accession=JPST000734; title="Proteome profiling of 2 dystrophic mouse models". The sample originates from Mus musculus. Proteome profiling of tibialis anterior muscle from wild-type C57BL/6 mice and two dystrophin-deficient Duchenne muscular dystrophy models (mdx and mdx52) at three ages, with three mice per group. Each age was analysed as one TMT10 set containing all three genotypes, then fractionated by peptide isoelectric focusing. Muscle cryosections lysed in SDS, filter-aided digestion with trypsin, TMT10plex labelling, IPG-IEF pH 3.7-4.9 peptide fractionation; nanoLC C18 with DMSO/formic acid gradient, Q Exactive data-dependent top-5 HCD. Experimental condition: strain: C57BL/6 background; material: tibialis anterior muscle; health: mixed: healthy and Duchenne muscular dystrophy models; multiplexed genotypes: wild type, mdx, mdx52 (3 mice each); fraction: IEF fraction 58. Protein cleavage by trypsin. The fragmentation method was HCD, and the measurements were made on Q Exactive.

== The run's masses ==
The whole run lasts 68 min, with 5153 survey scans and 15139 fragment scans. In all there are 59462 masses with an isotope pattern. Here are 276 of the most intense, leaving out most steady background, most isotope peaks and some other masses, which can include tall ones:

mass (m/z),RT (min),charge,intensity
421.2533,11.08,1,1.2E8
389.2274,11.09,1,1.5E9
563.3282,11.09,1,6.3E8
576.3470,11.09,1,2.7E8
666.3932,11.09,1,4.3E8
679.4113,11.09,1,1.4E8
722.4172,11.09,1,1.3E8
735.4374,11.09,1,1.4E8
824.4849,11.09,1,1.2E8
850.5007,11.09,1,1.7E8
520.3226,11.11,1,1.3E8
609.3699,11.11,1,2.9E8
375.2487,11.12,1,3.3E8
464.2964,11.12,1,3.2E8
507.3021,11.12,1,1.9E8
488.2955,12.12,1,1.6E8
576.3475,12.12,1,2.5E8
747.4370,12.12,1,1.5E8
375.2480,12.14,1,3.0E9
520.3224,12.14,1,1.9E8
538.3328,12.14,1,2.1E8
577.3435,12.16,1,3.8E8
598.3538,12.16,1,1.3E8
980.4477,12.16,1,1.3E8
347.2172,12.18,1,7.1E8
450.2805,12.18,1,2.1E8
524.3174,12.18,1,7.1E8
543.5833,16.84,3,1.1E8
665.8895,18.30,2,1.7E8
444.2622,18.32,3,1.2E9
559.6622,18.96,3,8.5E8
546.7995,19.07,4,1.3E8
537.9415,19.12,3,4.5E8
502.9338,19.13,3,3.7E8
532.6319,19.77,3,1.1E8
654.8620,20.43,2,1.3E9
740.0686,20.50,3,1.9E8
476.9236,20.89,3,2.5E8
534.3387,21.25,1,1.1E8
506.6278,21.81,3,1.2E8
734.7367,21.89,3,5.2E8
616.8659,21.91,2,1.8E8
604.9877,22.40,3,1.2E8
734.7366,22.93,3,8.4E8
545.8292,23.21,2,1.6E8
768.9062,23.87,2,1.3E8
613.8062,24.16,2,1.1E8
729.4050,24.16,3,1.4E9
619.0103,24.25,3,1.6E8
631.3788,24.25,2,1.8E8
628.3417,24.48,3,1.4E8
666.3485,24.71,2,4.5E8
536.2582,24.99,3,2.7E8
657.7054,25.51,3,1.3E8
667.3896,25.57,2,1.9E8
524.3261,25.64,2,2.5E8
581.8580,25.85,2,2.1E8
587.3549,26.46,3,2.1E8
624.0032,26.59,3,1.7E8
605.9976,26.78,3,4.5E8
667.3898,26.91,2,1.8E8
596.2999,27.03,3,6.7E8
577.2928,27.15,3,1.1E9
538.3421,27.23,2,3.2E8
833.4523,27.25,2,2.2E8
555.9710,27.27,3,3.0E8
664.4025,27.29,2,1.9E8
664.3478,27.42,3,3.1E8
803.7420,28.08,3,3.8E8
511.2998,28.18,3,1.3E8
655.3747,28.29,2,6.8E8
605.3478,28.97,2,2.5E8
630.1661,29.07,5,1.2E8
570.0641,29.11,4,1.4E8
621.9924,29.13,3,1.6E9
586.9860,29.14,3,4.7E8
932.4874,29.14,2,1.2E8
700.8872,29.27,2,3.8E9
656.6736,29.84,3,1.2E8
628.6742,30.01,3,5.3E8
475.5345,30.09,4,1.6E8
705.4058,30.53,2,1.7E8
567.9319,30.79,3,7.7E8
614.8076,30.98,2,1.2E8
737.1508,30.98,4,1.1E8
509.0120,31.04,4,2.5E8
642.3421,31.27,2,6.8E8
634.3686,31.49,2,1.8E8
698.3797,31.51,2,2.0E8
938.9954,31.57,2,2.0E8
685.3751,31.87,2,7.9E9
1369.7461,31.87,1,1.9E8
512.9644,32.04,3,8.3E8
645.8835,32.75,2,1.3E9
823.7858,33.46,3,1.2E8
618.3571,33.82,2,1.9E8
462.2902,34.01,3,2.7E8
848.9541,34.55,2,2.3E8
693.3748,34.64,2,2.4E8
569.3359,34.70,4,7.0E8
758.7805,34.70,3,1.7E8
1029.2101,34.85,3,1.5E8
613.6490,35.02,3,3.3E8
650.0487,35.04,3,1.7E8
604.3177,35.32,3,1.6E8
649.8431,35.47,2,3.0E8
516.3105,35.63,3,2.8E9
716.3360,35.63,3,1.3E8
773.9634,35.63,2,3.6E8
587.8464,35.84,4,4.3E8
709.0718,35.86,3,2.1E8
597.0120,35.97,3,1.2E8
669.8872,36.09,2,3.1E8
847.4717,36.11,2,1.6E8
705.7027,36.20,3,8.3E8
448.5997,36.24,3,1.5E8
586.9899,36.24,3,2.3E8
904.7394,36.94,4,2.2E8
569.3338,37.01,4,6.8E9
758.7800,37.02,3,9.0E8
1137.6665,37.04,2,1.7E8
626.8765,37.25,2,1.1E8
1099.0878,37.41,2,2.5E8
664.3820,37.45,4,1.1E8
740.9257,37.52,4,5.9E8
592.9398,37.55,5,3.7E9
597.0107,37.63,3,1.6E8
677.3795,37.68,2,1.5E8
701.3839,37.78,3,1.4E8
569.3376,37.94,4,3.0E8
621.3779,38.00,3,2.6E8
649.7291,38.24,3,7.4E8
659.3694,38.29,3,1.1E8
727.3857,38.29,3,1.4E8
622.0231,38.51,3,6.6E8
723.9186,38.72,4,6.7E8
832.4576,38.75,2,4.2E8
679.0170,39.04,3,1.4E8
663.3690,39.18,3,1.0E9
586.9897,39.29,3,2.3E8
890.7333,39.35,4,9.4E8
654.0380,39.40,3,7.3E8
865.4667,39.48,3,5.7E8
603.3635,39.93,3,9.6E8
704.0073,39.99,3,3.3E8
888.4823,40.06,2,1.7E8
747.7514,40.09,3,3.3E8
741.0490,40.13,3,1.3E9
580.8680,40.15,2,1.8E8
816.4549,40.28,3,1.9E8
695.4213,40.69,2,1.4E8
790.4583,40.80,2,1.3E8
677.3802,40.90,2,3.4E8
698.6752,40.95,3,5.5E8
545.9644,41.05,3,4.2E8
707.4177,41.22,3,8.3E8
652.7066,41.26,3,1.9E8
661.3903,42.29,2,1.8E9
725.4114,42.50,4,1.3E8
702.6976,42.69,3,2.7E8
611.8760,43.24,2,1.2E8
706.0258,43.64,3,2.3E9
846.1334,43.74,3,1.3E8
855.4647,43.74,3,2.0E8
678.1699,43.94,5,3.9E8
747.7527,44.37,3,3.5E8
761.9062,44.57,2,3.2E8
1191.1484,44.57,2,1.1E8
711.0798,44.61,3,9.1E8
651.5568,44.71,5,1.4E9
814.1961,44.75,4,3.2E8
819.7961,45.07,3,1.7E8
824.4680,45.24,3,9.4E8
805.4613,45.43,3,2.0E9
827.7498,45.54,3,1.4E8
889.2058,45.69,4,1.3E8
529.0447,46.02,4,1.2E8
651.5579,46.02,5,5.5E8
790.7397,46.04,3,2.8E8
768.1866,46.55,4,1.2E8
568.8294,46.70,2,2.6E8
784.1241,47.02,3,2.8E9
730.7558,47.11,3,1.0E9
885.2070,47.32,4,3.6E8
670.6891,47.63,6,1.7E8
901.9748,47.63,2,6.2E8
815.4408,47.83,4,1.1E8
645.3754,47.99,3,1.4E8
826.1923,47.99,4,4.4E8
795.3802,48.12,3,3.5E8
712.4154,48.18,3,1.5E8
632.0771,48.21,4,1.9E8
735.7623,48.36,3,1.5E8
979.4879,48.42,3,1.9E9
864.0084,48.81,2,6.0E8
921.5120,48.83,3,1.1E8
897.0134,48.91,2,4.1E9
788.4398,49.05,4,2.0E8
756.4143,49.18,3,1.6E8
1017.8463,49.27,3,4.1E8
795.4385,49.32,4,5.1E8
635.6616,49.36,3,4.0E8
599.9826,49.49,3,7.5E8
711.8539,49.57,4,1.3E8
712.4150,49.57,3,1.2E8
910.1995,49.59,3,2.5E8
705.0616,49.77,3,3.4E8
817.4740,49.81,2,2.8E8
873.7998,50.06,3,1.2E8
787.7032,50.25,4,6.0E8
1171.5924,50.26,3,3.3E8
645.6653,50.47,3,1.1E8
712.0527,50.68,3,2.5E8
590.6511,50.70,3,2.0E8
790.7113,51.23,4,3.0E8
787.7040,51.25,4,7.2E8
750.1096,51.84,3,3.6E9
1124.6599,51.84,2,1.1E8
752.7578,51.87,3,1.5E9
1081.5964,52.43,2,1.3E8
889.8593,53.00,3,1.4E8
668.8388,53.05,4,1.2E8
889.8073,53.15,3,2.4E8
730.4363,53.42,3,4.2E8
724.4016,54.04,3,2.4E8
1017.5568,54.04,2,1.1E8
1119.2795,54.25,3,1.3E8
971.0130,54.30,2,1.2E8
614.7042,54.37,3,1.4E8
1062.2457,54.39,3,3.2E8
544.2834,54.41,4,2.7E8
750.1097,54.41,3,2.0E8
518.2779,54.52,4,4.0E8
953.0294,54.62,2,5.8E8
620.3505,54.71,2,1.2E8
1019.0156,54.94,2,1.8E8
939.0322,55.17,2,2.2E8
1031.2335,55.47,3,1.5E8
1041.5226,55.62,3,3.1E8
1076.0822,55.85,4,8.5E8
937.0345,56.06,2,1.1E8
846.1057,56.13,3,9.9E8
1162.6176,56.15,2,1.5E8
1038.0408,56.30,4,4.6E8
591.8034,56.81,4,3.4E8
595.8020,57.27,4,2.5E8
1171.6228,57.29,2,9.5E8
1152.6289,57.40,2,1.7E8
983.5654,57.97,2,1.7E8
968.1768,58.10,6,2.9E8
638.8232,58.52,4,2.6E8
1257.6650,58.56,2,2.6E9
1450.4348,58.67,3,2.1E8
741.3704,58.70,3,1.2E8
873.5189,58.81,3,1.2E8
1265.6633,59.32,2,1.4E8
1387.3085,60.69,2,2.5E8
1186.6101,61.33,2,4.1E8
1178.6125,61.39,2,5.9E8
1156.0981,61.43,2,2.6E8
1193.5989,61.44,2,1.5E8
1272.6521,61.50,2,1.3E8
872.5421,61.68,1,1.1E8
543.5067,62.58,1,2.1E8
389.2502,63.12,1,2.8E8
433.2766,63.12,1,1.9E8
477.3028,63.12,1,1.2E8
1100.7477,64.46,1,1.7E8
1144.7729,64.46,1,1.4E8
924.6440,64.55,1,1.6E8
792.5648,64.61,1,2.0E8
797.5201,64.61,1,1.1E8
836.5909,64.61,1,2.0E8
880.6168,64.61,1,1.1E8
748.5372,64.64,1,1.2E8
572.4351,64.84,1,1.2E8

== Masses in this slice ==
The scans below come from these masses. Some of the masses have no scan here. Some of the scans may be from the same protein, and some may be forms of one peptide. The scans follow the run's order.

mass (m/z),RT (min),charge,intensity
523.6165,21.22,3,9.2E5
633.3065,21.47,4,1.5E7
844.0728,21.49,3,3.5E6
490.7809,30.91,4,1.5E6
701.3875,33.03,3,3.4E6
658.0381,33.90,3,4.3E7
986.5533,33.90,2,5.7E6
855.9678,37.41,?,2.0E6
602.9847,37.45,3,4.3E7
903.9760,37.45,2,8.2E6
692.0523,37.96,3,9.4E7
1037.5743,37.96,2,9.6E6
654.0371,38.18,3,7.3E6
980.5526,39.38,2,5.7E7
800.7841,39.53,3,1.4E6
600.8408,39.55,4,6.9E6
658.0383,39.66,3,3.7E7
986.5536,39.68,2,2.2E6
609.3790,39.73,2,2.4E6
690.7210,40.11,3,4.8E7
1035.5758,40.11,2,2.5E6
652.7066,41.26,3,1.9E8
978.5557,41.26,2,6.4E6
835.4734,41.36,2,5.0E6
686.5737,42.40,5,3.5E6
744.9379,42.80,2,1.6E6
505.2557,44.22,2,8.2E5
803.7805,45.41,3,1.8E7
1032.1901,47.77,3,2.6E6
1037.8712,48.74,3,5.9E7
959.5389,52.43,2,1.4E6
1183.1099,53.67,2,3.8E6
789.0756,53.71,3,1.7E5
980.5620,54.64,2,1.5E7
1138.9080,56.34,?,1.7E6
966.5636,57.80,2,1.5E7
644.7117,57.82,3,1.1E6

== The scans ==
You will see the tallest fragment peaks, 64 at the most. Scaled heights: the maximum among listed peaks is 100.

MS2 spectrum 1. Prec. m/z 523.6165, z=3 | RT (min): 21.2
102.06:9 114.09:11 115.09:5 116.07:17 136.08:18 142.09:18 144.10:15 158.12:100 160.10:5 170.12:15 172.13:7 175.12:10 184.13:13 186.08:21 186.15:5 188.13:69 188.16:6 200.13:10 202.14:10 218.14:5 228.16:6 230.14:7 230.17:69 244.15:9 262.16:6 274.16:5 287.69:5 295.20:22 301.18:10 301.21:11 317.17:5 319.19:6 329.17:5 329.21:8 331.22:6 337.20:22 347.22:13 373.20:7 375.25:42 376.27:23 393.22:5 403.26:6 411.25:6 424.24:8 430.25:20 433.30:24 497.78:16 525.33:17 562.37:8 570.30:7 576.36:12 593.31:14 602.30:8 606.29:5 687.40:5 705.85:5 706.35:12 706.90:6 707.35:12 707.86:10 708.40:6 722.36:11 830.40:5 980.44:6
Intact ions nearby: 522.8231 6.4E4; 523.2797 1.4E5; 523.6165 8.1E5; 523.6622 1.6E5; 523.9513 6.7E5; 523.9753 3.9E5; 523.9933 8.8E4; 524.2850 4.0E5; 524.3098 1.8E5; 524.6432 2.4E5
Fragment ions:
y1: 376.27
y2: 433.30
y3++: 295.20
y5++: 424.24
y7++: 570.30
b1: 301.21
b2: 430.25
b3: 593.31
b4: 722.36
b6: 980.44
y4-NH3: 687.40
immonium E: 102.06
immonium Y: 136.08
whole tag: 230.17
ID: [+229.1629]-AEYEE[+14.0157]DRGK[+229.1629]
Estimated confidence: 0.85

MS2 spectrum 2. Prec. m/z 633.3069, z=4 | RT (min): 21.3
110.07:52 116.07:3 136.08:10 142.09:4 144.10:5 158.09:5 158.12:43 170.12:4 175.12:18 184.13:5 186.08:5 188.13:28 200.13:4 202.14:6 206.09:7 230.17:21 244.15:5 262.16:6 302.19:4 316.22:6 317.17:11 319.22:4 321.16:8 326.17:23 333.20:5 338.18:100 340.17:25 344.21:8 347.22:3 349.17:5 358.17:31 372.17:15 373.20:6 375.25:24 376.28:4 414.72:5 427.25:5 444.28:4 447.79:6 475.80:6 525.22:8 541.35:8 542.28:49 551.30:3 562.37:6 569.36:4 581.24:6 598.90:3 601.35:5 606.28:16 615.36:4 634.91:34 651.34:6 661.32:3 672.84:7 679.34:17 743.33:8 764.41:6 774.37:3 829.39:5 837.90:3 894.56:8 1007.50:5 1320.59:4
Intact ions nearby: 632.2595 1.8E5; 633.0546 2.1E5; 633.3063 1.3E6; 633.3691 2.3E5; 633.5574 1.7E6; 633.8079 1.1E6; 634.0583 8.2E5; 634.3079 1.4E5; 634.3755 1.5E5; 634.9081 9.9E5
Fragment ions:
y1: 175.12
y2: 338.18
y6++: 551.30
y8++: 672.84
y11++: 837.90
b1: 344.21
b3: 606.28
b4: 743.33
b4++: 372.17
y1-NH3: 158.09
y2-NH3: 321.16
y11-NH3++: 829.39
b2-CH4SO: 427.25
b3-CH4SO: 542.28
b4-CH4SO: 679.34
a1: 316.22
internal-K[+229.1629]QD: 601.35
internal-NEYK[+229.1629]: 764.41
immonium H: 110.07
immonium Y: 136.08
whole tag: 230.17
ID: [+229.1629]-NM[+15.9949]N[+0.9840]HIQSDNEYK[+229.1629]QDYR
Estimated confidence: 0.95

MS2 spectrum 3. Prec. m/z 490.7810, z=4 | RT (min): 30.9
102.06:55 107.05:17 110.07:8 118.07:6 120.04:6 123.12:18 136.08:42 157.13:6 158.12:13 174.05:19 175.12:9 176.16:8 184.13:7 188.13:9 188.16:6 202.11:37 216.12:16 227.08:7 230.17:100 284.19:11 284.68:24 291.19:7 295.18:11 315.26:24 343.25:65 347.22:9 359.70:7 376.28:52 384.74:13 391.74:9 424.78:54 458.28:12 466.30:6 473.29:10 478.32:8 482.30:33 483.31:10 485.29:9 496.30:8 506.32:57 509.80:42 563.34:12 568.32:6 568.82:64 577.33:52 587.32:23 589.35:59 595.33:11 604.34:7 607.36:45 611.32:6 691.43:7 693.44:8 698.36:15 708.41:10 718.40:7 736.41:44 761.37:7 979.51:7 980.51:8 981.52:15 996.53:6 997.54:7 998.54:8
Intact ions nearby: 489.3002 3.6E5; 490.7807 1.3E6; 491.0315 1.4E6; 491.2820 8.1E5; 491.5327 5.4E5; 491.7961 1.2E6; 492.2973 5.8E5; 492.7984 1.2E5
Fragment ions:
y1: 376.28
y3++: 424.78
y4++: 482.30
y5++: 577.33
b1: 343.25
b2: 506.32
b3: 607.36
b4: 736.41
y2-H2O: 473.29
y5-NH3++: 568.82
y6-NH3++: 604.34
b3-H2O: 589.35
b4-H2O: 718.40
b6-H2O: 979.51
a1: 315.26
a2: 478.32
a4: 708.41
immonium E: 102.06
immonium Y: 136.08
whole tag: 230.17
b6-H2O isotope: 980.51
ID: [+229.1629]-LYTEAW[+3.9949]DK[+229.1629]DK[+229.1629]
Estimated confidence: 0.90

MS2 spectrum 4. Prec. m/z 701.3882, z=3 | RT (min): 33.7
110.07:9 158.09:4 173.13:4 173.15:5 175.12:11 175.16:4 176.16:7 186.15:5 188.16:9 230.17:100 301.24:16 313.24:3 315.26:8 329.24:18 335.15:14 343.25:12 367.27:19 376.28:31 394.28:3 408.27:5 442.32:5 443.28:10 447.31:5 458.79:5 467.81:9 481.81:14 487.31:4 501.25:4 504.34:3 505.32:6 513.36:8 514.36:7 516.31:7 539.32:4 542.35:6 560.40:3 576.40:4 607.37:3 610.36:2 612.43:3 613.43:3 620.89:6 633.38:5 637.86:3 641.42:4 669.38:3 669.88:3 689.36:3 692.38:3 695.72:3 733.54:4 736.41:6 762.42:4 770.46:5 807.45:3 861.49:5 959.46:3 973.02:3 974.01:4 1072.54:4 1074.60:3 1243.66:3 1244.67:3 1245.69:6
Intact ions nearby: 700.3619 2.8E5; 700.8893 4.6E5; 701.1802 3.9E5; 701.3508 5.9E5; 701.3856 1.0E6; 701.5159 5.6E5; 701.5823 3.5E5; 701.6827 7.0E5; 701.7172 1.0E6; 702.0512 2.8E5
Fragment ions:
y1: 376.28
y2: 733.54
y2++: 367.27
y4++: 481.81
y5++: 539.32
b1: 343.25
b3: 607.37
b4: 736.41
b5: 807.45
a1: 315.26
whole tag: 230.17
ID: [+229.1629]-LYTEAW[+31.9898]DNDK[+229.1629]K[+229.1629]
Estimated confidence: 0.90

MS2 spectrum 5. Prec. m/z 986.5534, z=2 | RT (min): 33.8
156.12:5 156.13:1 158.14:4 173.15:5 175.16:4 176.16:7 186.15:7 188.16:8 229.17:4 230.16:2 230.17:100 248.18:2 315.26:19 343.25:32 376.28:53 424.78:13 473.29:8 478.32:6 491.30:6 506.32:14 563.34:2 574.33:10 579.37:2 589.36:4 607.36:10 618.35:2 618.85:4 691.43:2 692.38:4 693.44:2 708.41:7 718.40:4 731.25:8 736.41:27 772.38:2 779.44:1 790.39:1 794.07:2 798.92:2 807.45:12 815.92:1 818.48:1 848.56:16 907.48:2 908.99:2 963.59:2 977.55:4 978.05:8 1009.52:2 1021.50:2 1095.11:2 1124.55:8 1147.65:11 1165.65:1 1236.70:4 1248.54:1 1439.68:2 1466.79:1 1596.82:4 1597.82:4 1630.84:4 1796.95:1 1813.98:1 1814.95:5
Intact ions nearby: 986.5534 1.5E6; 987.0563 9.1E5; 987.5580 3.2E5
Relative to scan 3, this peptide measures about 12.00 Da heavier. The peaks in common include scan 3's b1, b2, b3, b4 and y1.
Fragment ions:
y1: 376.28
y2: 491.30
y3: 848.56
y4: 963.59
y5: 1165.65
y6: 1236.70
y6++: 618.85
y8: 1466.79
b1: 343.25
b2: 506.32
b3: 607.36
b4: 736.41
b5: 807.45
b6: 1009.52
b7: 1124.55
b9: 1596.82
b9++: 798.92
y2-H2O: 473.29
y5-H2O: 1147.65
y5-H2O++: 574.33
b3-H2O: 589.36
b4-H2O: 718.40
a1: 315.26
a2: 478.32
a3: 579.37
a4: 708.41
prec-H2O++: 977.55
prec-NH3++: 978.05
internal-W[+15.9949]DK[+229.1629]D: 790.39
whole tag: 230.17
b9 isotope: 1597.82
ID: [+229.1629]-LYTEAW[+15.9949]DK[+229.1629]DK[+229.1629]
Estimated confidence: 0.90

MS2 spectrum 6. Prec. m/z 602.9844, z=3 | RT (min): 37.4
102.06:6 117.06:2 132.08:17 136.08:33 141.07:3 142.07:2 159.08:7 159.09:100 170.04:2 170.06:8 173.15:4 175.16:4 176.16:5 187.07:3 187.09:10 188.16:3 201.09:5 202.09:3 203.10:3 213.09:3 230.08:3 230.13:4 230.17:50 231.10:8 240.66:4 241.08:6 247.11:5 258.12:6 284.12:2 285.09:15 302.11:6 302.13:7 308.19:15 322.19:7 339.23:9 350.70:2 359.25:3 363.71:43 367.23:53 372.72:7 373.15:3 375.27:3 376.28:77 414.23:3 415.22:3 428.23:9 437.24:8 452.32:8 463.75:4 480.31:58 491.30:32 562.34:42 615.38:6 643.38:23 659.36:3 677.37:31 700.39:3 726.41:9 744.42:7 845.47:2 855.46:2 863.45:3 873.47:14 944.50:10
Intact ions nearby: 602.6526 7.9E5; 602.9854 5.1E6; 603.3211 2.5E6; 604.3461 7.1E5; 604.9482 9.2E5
Fragment ions:
y1: 376.28
y2: 491.30
y3: 562.34
y4: 677.37
y5: 863.45
b1: 367.23
b2: 480.31
b2++: 240.66
b3: 643.38
b3++: 322.19
b4: 744.42
b4++: 372.72
b5: 873.47
b5++: 437.24
b6: 944.50
y1-NH3: 359.25
y4-H2O: 659.36
b4-H2O: 726.41
b4-H2O++: 363.71
b5-H2O: 855.46
b5-H2O++: 428.23
b6-H2O++: 463.75
a1: 339.23
a2: 452.32
a3: 615.38
a5: 845.47
internal-DA-CO: 159.08
internal-DA: 187.07
internal-EA: 201.09
internal-TE-CO: 203.10
internal-TE-H2O: 213.09
internal-AW-CO: 230.13
internal-TE: 231.10
internal-AW: 258.12
internal-TEA-H2O: 284.12
internal-WD: 302.11
internal-TEA: 302.13
internal-AWD: 373.15
immonium E: 102.06
immonium Y: 136.08
immonium W: 159.09
whole tag: 230.17
ID: [+229.1629]-HLYTEAWDADK[+229.1629]
Estimated confidence: 0.99

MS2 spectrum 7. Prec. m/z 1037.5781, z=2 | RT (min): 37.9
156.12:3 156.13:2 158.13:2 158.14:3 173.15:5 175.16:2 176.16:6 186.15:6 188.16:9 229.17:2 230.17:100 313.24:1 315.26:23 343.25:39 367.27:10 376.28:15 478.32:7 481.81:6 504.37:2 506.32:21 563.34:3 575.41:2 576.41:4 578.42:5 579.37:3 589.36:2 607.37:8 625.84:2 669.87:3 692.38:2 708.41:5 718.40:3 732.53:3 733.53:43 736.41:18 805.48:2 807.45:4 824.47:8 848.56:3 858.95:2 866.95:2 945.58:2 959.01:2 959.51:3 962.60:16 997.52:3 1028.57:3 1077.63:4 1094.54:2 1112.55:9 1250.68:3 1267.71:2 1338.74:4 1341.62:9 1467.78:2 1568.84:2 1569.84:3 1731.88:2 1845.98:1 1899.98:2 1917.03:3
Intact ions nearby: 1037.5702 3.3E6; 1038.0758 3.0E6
Compared with scan 4, this peptide measures about 28.00 Da lighter. The peaks in common include scan 4's b1, b3, b4, b5, y1 and y2.
Fragment ions:
y1: 376.28
y2: 733.53
y3: 848.56
y4: 962.60
y5: 1077.63
y6: 1267.71
y7: 1338.74
y7++: 669.87
y8: 1467.78
y9: 1568.84
b1: 343.25
b2: 506.32
b3: 607.37
b4: 736.41
b5: 807.45
b6: 997.52
b7: 1112.55
b9: 1341.62
y4-NH3: 945.58
y6-NH3: 1250.68
y6-NH3++: 625.84
b3-H2O: 589.36
b4-H2O: 718.40
b7-H2O: 1094.54
a1: 315.26
a2: 478.32
a3: 579.37
a4: 708.41
prec-H2O++: 1028.57
whole tag: 230.17
y9 isotope: 1569.84
ID: [+229.1629]-LYTEAW[+3.9949]DNDK[+229.1629]K[+229.1629]
Estimated confidence: 0.90

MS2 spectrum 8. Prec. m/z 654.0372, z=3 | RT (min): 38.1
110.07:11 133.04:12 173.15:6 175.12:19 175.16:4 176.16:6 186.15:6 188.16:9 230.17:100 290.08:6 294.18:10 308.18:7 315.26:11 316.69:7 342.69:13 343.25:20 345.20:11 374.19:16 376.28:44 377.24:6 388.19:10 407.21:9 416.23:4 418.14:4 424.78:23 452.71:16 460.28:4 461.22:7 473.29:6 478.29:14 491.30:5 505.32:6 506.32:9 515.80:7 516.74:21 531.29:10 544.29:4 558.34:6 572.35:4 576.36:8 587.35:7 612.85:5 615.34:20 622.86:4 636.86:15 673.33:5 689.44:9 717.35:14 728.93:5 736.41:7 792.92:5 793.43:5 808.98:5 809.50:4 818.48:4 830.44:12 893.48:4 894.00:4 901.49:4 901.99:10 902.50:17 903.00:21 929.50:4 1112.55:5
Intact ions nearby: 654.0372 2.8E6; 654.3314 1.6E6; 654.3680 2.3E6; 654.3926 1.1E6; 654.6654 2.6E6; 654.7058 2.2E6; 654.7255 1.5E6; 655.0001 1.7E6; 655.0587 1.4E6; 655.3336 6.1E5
The same neutral mass as scan 3, in a different charge state, but 7 min later. Shared peaks include that scan's b1, b2, b4, y1 and y3++.
Fragment ions:
y1: 376.28
y2: 491.30
y3++: 424.78
y6++: 612.85
b1: 343.25
b2: 506.32
b4: 736.41
b7: 1112.55
b9++: 792.92
y2-H2O: 473.29
a1: 315.26
whole tag: 230.17
ID: [+229.1629]-LYTEAW[+3.9949]DK[+229.1629]DK[+229.1629]
Estimated confidence: 0.85

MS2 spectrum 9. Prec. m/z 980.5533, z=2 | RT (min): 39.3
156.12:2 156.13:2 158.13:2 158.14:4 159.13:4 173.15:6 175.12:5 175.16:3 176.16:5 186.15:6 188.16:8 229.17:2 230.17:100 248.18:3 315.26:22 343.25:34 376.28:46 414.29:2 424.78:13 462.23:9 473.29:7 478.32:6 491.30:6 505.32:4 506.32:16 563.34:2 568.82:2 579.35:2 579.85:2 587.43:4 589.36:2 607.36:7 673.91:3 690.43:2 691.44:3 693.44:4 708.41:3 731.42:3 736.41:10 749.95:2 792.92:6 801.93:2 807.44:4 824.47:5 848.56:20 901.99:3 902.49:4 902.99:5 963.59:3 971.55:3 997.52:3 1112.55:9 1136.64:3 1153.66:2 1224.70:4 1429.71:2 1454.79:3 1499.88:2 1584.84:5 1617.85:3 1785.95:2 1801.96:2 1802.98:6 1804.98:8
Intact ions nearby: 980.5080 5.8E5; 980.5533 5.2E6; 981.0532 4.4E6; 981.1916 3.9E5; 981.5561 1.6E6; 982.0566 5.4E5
Same neutral mass as scan 8, in a different charge state. Shared peaks include scan 8's b1, b2, b4, b7, b9++, y1 and y2.
Fragment ions:
y1: 376.28
y2: 491.30
y3: 848.56
y4: 963.59
y5: 1153.66
y6: 1224.70
y8: 1454.79
y9: 1617.85
b1: 343.25
b2: 506.32
b3: 607.36
b4: 736.41
b5: 807.44
b6: 997.52
b7: 1112.55
b9: 1584.84
b9++: 792.92
y2-H2O: 473.29
y5-NH3: 1136.64
y5-NH3++: 568.82
b3-H2O: 589.36
a1: 315.26
a2: 478.32
a4: 708.41
prec-H2O++: 971.55
whole tag: 230.17
ID: [+229.1629]-LYTEAW[+3.9949]DK[+229.1629]DK[+229.1629]
Estimated confidence: 0.90

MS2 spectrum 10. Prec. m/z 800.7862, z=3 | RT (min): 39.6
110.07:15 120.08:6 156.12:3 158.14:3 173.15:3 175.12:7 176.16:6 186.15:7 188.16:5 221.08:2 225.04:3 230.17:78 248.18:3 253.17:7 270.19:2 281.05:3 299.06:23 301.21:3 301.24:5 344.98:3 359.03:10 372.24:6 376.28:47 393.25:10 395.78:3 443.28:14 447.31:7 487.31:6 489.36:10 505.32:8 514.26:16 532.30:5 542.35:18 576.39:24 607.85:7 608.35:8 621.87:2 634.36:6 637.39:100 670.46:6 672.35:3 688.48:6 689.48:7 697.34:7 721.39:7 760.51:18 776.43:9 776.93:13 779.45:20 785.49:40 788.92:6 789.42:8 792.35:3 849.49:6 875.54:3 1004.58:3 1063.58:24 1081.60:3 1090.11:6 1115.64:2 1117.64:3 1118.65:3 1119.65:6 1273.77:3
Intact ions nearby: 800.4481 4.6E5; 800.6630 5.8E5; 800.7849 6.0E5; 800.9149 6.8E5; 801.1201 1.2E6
Fragment ions:
y1: 376.28
y2: 489.36
y3: 576.39
y4: 689.48
y5: 760.51
y6: 875.54
y7: 1004.58
y9: 1273.77
y9++: 637.39
y11++: 776.43
b3: 849.49
y5-NH3++: 372.24
b2-CH4SO: 670.46
b3-CH4SO: 785.49
b5-CH4SO: 1063.58
prec-CH4SO+++: 779.45
internal-DLRE: 514.26
whole tag: 230.17
y11++ isotope: 776.93
ID: [+229.1629]-M[+15.9949]K[+229.1629]DYDLREDAISIK[+229.1629]
Estimated confidence: 0.99

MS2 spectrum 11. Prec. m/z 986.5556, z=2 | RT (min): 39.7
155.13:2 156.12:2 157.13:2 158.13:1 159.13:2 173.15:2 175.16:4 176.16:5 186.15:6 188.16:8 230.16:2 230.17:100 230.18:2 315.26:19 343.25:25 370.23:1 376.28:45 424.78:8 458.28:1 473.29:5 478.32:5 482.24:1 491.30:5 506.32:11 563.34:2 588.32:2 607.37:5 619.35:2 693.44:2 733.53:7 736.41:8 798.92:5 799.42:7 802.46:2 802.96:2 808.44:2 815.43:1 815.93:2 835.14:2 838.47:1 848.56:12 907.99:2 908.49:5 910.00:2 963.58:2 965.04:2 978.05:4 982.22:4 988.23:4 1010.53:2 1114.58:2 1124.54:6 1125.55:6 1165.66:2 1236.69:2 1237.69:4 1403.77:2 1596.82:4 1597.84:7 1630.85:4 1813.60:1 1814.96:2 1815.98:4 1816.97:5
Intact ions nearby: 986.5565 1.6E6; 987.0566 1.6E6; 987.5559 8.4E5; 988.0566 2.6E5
Same precursor as scan 5, but 6 min later. The peaks in common include scan 5's b9, b9++, y1, y2, y3, y4, y5 and y6.
Fragment ions:
y1: 376.28
y2: 491.30
y3: 848.56
y4: 963.58
y5: 1165.66
y6: 1236.69
y9++: 815.43
b1: 343.25
b2: 506.32
b3: 607.37
b4: 736.41
b7: 1124.54
b9: 1596.82
b9++: 798.92
y2-H2O: 473.29
a1: 315.26
a2: 478.32
internal-DK[+229.1629]D: 588.32
whole tag: 230.17
b9++ isotope: 799.42
y9++ isotope: 815.93
b7 isotope: 1125.55
ID: [+229.1629]-LYTEAW[+15.9949]DK[+229.1629]DK[+229.1629]
Estimated confidence: 0.90

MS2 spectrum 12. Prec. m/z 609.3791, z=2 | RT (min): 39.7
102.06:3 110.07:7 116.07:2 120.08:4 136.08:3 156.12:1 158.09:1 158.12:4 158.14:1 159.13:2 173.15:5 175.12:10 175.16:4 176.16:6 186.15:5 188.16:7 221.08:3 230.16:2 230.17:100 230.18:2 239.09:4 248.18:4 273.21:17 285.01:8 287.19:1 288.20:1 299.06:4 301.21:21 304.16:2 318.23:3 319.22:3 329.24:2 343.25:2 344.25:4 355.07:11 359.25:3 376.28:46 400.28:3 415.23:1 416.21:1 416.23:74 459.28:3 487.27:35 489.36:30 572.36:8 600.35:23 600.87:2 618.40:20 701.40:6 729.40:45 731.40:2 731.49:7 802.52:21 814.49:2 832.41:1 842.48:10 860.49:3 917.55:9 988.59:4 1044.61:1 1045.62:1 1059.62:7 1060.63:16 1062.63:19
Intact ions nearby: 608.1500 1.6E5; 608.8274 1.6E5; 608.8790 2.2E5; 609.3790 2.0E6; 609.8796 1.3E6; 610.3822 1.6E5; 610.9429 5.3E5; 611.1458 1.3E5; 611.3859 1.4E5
Fragment ions:
y1: 376.28
y2: 489.36
y3: 618.40
y4: 731.49
y5: 802.52
y6: 917.55
y6++: 459.28
b1: 301.21
b2: 416.23
b3: 487.27
b4: 600.35
b5: 729.40
b6: 842.48
y1-NH3: 359.25
a1: 273.21
a4: 572.36
a5: 701.40
a6: 814.49
immonium E: 102.06
whole tag: 230.17
ID: [+229.1629]-ADAIEIK[+229.1629]
Estimated confidence: 0.99

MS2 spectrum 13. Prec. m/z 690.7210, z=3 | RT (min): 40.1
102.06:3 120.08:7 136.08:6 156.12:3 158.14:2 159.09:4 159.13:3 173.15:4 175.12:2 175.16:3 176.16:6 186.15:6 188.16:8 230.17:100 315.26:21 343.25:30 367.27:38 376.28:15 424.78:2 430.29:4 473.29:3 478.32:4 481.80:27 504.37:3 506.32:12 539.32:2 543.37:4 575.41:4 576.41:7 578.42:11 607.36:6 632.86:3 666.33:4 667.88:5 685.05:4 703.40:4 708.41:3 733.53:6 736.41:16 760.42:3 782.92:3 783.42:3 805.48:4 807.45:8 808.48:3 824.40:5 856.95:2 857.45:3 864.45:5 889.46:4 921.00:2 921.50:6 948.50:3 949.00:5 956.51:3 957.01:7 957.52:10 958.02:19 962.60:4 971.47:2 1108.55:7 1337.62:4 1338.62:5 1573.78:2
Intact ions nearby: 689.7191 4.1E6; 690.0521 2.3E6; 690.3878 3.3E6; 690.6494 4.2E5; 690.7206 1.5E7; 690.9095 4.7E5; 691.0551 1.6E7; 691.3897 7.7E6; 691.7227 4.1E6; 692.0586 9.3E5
Against scan 7, this peptide measures about 4.00 Da lighter. Recurring here: scan 7's b1, b2, b3, b4, b5, y1, y2 and y4. Moved by the same mass, divided by the ion's charge: that scan's b7 to 1108.55, b9 to 1337.62, y7++ to 667.88.
Fragment ions:
y1: 376.28
y2: 733.53
y2++: 367.27
y3++: 424.78
y4: 962.60
y4++: 481.80
y5++: 539.32
y7++: 667.88
y9++: 782.92
y10++: 864.45
b1: 343.25
b2: 506.32
b3: 607.36
b4: 736.41
b5: 807.45
b7: 1108.55
b9: 1337.62
y4-NH3++: 473.29
a1: 315.26
a2: 478.32
a4: 708.41
prec-NH3+++: 685.05
immonium E: 102.06
immonium Y: 136.08
immonium W: 159.09
whole tag: 230.17
y9++ isotope: 783.42
b9 isotope: 1338.62
ID: [+229.1629]-LYTEAWDNDK[+229.1629]K[+229.1629]
Estimated confidence: 0.99

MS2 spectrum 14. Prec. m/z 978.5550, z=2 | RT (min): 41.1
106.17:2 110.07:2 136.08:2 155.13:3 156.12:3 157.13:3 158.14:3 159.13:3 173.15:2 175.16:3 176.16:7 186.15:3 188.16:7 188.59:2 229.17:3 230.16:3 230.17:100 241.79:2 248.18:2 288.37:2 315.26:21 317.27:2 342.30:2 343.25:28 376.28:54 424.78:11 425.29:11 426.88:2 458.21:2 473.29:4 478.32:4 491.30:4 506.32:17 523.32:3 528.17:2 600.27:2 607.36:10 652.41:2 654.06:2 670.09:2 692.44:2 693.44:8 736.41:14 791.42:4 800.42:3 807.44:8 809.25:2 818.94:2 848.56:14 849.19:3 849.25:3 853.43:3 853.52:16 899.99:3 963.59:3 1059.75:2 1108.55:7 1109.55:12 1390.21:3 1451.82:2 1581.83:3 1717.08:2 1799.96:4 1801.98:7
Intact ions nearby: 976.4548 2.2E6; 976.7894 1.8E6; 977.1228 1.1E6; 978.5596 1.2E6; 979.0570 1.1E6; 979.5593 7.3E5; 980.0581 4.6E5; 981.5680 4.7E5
Compared with scan 8, this peptide measures about 3.99 Da lighter. The peaks in common include that scan's b1, b2, b4, y1 and y2. Shifted by that mass: scan 8's b7 to 1108.55.
Fragment ions:
y1: 376.28
y2: 491.30
y3: 848.56
y4: 963.59
b1: 343.25
b2: 506.32
b3: 607.36
b4: 736.41
b5: 807.44
b7: 1108.55
y2-H2O: 473.29
a1: 315.26
a2: 478.32
immonium Y: 136.08
whole tag: 230.17
ID: [+229.1629]-LYTEAWDK[+229.1629]DK[+229.1629]
Estimated confidence: 0.99

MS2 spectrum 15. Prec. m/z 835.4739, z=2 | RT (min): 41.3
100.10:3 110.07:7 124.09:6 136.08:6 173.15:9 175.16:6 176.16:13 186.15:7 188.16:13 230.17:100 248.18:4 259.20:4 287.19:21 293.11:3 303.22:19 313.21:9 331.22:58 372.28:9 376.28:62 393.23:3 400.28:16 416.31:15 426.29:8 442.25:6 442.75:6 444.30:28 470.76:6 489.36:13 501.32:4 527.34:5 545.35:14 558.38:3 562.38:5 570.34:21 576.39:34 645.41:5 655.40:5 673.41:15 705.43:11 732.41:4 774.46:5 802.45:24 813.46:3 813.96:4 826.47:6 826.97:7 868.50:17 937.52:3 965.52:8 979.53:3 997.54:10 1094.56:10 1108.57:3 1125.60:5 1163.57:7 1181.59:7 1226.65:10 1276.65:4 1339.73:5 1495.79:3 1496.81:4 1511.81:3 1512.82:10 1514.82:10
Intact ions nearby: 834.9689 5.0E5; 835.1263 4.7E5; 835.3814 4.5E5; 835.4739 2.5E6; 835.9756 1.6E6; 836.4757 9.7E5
Fragment ions:
y1: 376.28
y2: 489.36
y3: 576.39
y4: 705.43
y5: 868.50
y6: 997.54
y7: 1125.60
y8: 1226.65
y9: 1339.73
b1: 331.22
b2: 444.30
b3: 545.35
b4: 673.41
b5: 802.45
b6: 965.52
b7: 1094.56
b8: 1181.59
y3-H2O: 558.38
y6-H2O: 979.53
y7-NH3: 1108.57
b2-H2O: 426.29
b3-H2O: 527.34
b4-H2O: 655.40
b8-H2O: 1163.57
b9-H2O: 1276.65
a1: 303.22
a2: 416.31
a4: 645.41
a5: 774.46
a6: 937.52
prec-H2O++: 826.47
internal-EY: 293.11
immonium Y: 136.08
whole tag: 230.17
prec-H2O++ isotope: 826.97
ID: [+229.1629]-TITQEYESIK[+229.1629]
Estimated confidence: 0.99

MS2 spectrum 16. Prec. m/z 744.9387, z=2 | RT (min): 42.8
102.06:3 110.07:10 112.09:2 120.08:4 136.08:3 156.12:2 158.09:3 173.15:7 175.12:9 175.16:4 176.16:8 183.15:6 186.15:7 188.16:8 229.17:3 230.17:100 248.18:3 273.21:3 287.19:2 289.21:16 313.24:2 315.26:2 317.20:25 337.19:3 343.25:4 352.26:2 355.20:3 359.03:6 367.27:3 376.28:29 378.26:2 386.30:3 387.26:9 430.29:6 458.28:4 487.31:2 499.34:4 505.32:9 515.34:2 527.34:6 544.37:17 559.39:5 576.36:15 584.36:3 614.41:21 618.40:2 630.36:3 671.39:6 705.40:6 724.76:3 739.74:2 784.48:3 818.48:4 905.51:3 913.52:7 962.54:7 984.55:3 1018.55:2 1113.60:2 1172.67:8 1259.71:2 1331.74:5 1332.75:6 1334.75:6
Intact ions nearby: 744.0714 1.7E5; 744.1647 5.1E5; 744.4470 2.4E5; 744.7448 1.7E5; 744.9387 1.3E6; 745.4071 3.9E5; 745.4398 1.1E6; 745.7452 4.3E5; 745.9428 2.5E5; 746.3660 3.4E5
Fragment ions:
y1: 376.28
y2: 505.32
y3: 576.36
y4: 705.40
y5: 818.48
y6: 905.51
y7: 962.54
y9: 1172.67
b1: 317.20
b3: 527.34
b4: 584.36
b5: 671.39
b6: 784.48
b7: 913.52
b8: 984.55
b9: 1113.60
y2-H2O: 487.31
a1: 289.21
a3: 499.34
internal-PLGS: 355.20
immonium E: 102.06
whole tag: 230.17
ID: [+229.1629]-SPLGSLEAEK[+229.1629]
Estimated confidence: 0.99

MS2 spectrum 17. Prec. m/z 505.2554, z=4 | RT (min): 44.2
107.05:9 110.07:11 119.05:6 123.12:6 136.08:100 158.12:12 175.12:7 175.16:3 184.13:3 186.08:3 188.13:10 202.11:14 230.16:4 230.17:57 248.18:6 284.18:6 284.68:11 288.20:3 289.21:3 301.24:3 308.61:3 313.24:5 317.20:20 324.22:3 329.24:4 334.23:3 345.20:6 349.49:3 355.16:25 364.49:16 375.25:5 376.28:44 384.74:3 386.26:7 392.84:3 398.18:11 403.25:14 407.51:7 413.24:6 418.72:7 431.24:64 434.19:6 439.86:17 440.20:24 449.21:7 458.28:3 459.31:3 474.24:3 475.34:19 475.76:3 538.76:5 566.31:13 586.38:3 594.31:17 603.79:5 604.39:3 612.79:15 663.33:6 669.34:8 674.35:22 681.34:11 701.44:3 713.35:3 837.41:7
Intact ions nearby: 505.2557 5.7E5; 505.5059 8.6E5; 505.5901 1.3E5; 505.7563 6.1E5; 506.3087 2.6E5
Fragment ions:
y1: 376.28
y2: 475.34
y3: 604.39
y4: 701.44
y8++: 612.79
y9++: 669.34
b1: 317.20
b2: 431.24
b3: 594.31
b4: 681.34
y3-H2O: 586.38
y6-H2O++: 474.24
y7-NH3++: 538.76
y8-H2O++: 603.79
b2-H2O: 413.24
b4-H2O: 663.33
a1: 289.21
a2: 403.25
a3: 566.31
immonium Y: 136.08
whole tag: 230.17
ID: [+229.1629]-SNYSIMQEPPEVK[+229.1629] plus a calcium ion in place of two protons (+37.947 Da), site not determined
Estimated confidence: 0.90

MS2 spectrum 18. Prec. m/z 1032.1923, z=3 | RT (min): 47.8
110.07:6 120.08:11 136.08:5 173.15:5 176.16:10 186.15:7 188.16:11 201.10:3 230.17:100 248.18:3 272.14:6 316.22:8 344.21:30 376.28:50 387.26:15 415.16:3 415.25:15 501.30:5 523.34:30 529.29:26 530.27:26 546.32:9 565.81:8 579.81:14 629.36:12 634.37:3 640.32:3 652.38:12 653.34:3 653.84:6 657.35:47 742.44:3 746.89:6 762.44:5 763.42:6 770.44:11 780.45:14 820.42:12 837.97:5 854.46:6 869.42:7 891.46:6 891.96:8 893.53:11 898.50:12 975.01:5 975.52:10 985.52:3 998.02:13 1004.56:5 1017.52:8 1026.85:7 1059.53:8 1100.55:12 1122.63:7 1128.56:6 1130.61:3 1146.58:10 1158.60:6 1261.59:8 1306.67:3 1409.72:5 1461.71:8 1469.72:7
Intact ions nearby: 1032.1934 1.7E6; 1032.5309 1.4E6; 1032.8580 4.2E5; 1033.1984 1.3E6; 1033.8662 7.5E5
Fragment ions:
y1: 376.28
y2: 523.34
y5: 854.46
y6: 1017.52
y7: 1146.58
y8: 1261.59
y10++: 891.46
y12++: 998.02
b1: 344.21
b2: 415.25
b3: 529.29
b4: 657.35
b5: 770.44
b6: 898.50
b7: 985.52
b8: 1100.55
b13++: 975.01
y7-H2O: 1128.56
b4-NH3: 640.32
a1: 316.22
a2: 387.26
a3: 501.30
a4: 629.36
a5: 742.44
immonium F: 120.08
immonium Y: 136.08
whole tag: 230.17
y10++ isotope: 891.96
b13++ isotope: 975.52
ID: [+229.1629]-NANQIQSDNVYK[+229.1629]DEYN[-17.0265]SFFK[+229.1629]
Estimated confidence: 0.70

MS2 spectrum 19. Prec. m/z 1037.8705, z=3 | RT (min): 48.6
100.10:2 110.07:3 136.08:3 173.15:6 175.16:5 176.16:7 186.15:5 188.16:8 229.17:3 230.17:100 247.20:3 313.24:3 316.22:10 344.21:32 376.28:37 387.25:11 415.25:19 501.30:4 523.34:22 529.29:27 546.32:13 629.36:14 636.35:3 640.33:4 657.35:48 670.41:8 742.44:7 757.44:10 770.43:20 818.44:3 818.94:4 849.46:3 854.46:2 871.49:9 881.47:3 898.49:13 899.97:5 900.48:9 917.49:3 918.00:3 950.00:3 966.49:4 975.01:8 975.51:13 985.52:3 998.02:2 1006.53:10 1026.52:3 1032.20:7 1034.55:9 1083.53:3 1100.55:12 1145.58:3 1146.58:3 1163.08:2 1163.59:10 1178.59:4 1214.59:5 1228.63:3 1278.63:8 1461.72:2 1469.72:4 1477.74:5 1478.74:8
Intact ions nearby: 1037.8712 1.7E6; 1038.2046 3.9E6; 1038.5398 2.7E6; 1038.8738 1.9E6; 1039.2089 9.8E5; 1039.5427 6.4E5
Fragment ions:
y1: 376.28
y2: 523.34
y3: 670.41
y4: 757.44
y5: 871.49
y6: 1034.55
y7: 1163.59
y8: 1278.63
y9++: 818.44
y10++: 899.97
y12++: 1006.53
b1: 344.21
b2: 415.25
b3: 529.29
b4: 657.35
b5: 770.43
b6: 898.49
b7: 985.52
b8: 1100.55
b9: 1214.59
b12++: 917.49
b13++: 975.01
y5-NH3: 854.46
y7-H2O: 1145.58
y12-NH3++: 998.02
y15-NH3++: 1163.08
b4-NH3: 640.33
b6-NH3: 881.47
b8-NH3: 1083.53
b13-NH3++: 966.49
a1: 316.22
a2: 387.25
a3: 501.30
a4: 629.36
a5: 742.44
prec-NH3+++: 1032.20
internal-YK[+229.1629]D: 636.35
immonium Y: 136.08
whole tag: 230.17
y9++ isotope: 818.94
y10++ isotope: 900.48
b12++ isotope: 918.00
b13++ isotope: 975.51
y7-H2O isotope: 1146.58
ID: [+229.1629]-NANQIQSDNVYK[+229.1629]DEYNSFFK[+229.1629]
Estimated confidence: 0.99

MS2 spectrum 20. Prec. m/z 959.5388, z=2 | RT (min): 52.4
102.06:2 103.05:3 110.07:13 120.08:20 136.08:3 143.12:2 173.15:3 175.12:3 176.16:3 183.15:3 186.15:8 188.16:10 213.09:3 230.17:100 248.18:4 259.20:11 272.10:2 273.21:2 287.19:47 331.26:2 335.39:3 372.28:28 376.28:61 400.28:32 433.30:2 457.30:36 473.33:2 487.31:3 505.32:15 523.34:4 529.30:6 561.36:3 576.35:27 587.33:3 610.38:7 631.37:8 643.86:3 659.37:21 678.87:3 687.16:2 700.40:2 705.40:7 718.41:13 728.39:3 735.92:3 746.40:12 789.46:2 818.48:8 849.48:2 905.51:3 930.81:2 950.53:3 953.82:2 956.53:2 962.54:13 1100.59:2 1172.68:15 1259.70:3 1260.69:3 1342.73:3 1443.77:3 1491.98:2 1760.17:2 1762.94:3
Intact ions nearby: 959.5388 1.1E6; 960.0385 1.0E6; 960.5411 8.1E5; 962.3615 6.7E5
Against scan 16, the neutral mass is about 429.20 Da heavier. The peaks in common include that scan's y1, y2, y3, y4, y5, y6, y7 and y9. Shifted by that mass: scan 16's b1 to 746.40 (b5 here), b3 to 956.53 (b7 here), b5 to 1100.59 (b9 here), b7 to 1342.73 (b11 here).
Fragment ions:
y1: 376.28
y2: 505.32
y3: 576.35
y4: 705.40
y5: 818.48
y6: 905.51
y7: 962.54
y9: 1172.68
y10: 1259.70
b1: 287.19
b2: 400.28
b3: 457.30
b4: 659.37
b5: 746.40
b7: 956.53
b9: 1100.59
b11: 1342.73
y2-H2O: 487.31
y11-H2O: 1443.77
b5-H2O: 728.39
a1: 259.20
a2: 372.28
a4: 631.37
a5: 718.41
prec-H2O++: 950.53
immonium E: 102.06
whole tag: 230.17
y10 isotope: 1260.69
ID: [+229.1629]-GIGW[+15.9949]SPLGSLEAEK[+229.1629]
Estimated confidence: 0.90

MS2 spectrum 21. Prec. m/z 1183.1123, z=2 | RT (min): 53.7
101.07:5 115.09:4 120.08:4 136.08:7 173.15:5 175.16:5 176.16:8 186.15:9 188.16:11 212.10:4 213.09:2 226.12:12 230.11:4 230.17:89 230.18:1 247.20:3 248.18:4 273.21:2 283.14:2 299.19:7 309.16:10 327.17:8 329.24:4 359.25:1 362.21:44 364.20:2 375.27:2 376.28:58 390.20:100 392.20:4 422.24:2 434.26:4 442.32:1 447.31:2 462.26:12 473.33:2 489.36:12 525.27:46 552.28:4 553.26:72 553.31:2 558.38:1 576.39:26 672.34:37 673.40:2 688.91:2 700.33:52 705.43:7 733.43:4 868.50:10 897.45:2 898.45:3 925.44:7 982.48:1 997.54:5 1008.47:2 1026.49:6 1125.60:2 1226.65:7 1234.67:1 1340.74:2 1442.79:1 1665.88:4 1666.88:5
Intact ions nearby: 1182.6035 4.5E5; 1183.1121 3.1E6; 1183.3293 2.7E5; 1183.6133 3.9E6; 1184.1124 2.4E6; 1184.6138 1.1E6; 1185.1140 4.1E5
Compared with scan 15, this peptide measures about 695.28 Da heavier. Shared peaks include that scan's y1, y2, y3, y4, y5, y6, y7 and y8. Shifted by that mass: that scan's b1 to 1026.49 (b6 here).
Fragment ions:
y1: 376.28
y2: 489.36
y3: 576.39
y4: 705.43
y5: 868.50
y6: 997.54
y7: 1125.60
y8: 1226.65
y12: 1665.88
b1: 390.20
b2: 553.26
b3: 700.33
b5: 925.44
b6: 1026.49
y1-NH3: 359.25
y3-H2O: 558.38
b6-H2O: 1008.47
a1: 362.21
a2: 525.27
a3: 672.34
a5: 897.45
internal-QT-H2O: 212.10
internal-PQ: 226.12
internal-QT: 230.11
internal-PQT-H2O: 309.16
internal-PQT: 327.17
immonium Q: 101.07
immonium F: 120.08
immonium Y: 136.08
whole tag: 230.17
y12 isotope: 1666.88
ID: [+229.1629]-C[+57.0215]YFPQTITQEYESIK[+229.1629]
Estimated confidence: 0.99

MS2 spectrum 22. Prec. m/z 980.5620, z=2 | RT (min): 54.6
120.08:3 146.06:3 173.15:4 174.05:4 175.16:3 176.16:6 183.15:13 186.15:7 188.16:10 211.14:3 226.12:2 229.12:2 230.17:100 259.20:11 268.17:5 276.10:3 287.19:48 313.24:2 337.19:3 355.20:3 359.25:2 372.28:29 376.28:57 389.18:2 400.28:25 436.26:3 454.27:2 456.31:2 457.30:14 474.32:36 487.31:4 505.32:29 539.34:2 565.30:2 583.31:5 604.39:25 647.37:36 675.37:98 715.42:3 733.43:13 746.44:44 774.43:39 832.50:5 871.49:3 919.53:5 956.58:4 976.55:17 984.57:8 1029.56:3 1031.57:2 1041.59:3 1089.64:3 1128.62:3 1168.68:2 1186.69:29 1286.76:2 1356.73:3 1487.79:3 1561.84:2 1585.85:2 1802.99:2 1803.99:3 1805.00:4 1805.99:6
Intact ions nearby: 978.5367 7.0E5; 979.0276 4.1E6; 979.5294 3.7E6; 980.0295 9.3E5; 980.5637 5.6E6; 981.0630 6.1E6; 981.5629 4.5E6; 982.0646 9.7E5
Fragment ions:
y1: 376.28
y2: 505.32
y3: 604.39
y4: 733.43
y5: 832.50
y6: 919.53
y7: 976.55
y8: 1089.64
y9: 1186.69
b1: 287.19
b2: 400.28
b3: 457.30
b4: 675.37
b5: 774.43
b6: 871.49
b7: 984.57
b8: 1041.59
b9: 1128.62
b11: 1356.73
y1-NH3: 359.25
y2-H2O: 487.31
y4-H2O: 715.42
y9-H2O: 1168.68
a1: 259.20
a2: 372.28
a4: 647.37
a5: 746.44
a7: 956.58
internal-PI-CO: 183.15
internal-PI: 211.14
internal-VE: 229.12
internal-PIG: 268.17
internal-GW[+31.9898]: 276.10
internal-PIGS: 355.20
internal-IGW[+31.9898]: 389.18
internal-PIGSV: 454.27
internal-PIGSVE: 583.31
whole tag: 230.17
ID: [+229.1629]-GIGW[+31.9898]VPIGSVEVEK[+229.1629]
Estimated confidence: 0.90

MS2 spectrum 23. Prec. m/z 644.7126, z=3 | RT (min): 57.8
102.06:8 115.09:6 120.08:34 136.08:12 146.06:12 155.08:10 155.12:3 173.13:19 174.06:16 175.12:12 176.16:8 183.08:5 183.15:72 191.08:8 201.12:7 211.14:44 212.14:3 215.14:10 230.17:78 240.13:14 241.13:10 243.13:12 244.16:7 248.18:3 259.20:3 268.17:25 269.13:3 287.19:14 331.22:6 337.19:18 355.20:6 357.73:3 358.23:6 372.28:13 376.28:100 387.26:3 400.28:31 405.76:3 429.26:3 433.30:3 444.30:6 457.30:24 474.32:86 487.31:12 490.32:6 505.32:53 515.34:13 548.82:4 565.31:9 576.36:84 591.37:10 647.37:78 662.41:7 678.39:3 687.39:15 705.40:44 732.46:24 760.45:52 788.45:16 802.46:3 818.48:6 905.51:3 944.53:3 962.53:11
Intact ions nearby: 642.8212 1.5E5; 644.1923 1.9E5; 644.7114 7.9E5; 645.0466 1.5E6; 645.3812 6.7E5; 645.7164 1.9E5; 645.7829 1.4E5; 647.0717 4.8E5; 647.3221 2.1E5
Fragment ions:
y1: 376.28
y2: 505.32
y3: 576.36
y4: 705.40
y5: 818.48
y6: 905.51
y7: 962.53
b1: 287.19
b2: 400.28
b3: 457.30
b4: 647.37
b5: 760.45
y2-H2O: 487.31
y2-H2O++: 244.16
y4-H2O: 687.39
y7-H2O: 944.53
a1: 259.20
a2: 372.28
a5: 732.46
internal-SL-CO: 173.13
internal-LP-CO: 183.15
internal-SL: 201.12
internal-LP: 211.14
internal-LE-CO: 215.14
internal-LE: 243.13
internal-PLG: 268.17
internal-PLGS: 355.20
immonium E: 102.06
whole tag: 230.17
ID: [+229.1629]-GIGW[+3.9949]LPLGSLEAEK[+229.1629]
Estimated confidence: 0.90

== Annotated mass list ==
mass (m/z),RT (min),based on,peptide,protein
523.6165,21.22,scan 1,[+229.1629]-AEYEE[+14.0157]DRGK[+229.1629],Neb
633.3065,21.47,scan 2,[+229.1629]-NM[+15.9949]N[+0.9840]HIQSDNEYK[+229.1629]QDYR,Neb
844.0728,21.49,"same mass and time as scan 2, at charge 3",[+229.1629]-NM[+15.9949]N[+0.9840]HIQSDNEYK[+229.1629]QDYR,Neb
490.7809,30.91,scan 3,[+229.1629]-LYTEAW[+3.9949]DK[+229.1629]DK[+229.1629],Neb
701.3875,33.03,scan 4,[+229.1629]-LYTEAW[+31.9898]DNDK[+229.1629]K[+229.1629],Neb
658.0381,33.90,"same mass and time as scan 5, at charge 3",[+229.1629]-LYTEAW[+15.9949]DK[+229.1629]DK[+229.1629],Neb
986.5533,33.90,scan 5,[+229.1629]-LYTEAW[+15.9949]DK[+229.1629]DK[+229.1629],Neb
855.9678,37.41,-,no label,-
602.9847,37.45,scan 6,[+229.1629]-HLYTEAWDADK[+229.1629],Neb
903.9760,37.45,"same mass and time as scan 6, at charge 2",[+229.1629]-HLYTEAWDADK[+229.1629],Neb
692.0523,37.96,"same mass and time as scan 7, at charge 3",[+229.1629]-LYTEAW[+3.9949]DNDK[+229.1629]K[+229.1629],Neb
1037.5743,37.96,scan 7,[+229.1629]-LYTEAW[+3.9949]DNDK[+229.1629]K[+229.1629],Neb
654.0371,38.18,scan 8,[+229.1629]-LYTEAW[+3.9949]DK[+229.1629]DK[+229.1629],Neb
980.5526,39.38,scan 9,[+229.1629]-LYTEAW[+3.9949]DK[+229.1629]DK[+229.1629],Neb
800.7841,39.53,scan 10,[+229.1629]-M[+15.9949]K[+229.1629]DYDLREDAISIK[+229.1629],Neb
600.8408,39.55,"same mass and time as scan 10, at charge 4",[+229.1629]-M[+15.9949]K[+229.1629]DYDLREDAISIK[+229.1629],Neb
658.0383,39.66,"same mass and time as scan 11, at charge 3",[+229.1629]-LYTEAW[+15.9949]DK[+229.1629]DK[+229.1629],Neb
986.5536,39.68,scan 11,[+229.1629]-LYTEAW[+15.9949]DK[+229.1629]DK[+229.1629],Neb
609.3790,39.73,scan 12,[+229.1629]-ADAIEIK[+229.1629],Neb
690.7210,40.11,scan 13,[+229.1629]-LYTEAWDNDK[+229.1629]K[+229.1629],Neb
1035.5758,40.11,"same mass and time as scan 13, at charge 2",[+229.1629]-LYTEAWDNDK[+229.1629]K[+229.1629],Neb
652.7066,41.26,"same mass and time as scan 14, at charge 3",[+229.1629]-LYTEAWDK[+229.1629]DK[+229.1629],Neb
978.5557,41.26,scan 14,[+229.1629]-LYTEAWDK[+229.1629]DK[+229.1629],Neb
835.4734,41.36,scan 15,[+229.1629]-TITQEYESIK[+229.1629],Neb
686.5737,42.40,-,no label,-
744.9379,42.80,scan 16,[+229.1629]-SPLGSLEAEK[+229.1629],Neb
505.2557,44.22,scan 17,[+229.1629]-SNYSIMQEPPEVK[+229.1629] + a calcium ion in place of two protons (+37.947 Da) (site open),Neb
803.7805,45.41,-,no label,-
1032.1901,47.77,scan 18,[+229.1629]-NANQIQSDNVYK[+229.1629]DEYN[-17.0265]SFFK[+229.1629] (uncertain),"Neb, if the peptide is right"
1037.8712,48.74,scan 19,[+229.1629]-NANQIQSDNVYK[+229.1629]DEYNSFFK[+229.1629],Neb
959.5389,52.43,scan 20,[+229.1629]-GIGW[+15.9949]SPLGSLEAEK[+229.1629],Neb
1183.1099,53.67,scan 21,[+229.1629]-C[+57.0215]YFPQTITQEYESIK[+229.1629],Neb
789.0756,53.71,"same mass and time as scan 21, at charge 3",[+229.1629]-C[+57.0215]YFPQTITQEYESIK[+229.1629],Neb
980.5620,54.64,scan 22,[+229.1629]-GIGW[+31.9898]VPIGSVEVEK[+229.1629],Neb
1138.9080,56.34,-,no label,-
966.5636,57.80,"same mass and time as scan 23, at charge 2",[+229.1629]-GIGW[+3.9949]LPLGSLEAEK[+229.1629],Neb
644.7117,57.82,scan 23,[+229.1629]-GIGW[+3.9949]LPLGSLEAEK[+229.1629],Neb

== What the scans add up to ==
- Scans 1, 2, 3, 4, 5, 6, 7, 8, 9, 10, 11, 12, 13, 14, 15, 16, 17, 19, 20, 21, 22 and 23: 15 peptides of Nebulin (Neb, A0A571BF58). These scans cover residues 455-463, 711-725, 1421-1440, 1929-1942, 2153-2168, 2416-2429, 2960-2969, 3689-3699, 3874-3887, 3931-3941, 3977-3990, 4227-4233 and 6459-6471 of its 7523 residues. Scan 18 may belong here too.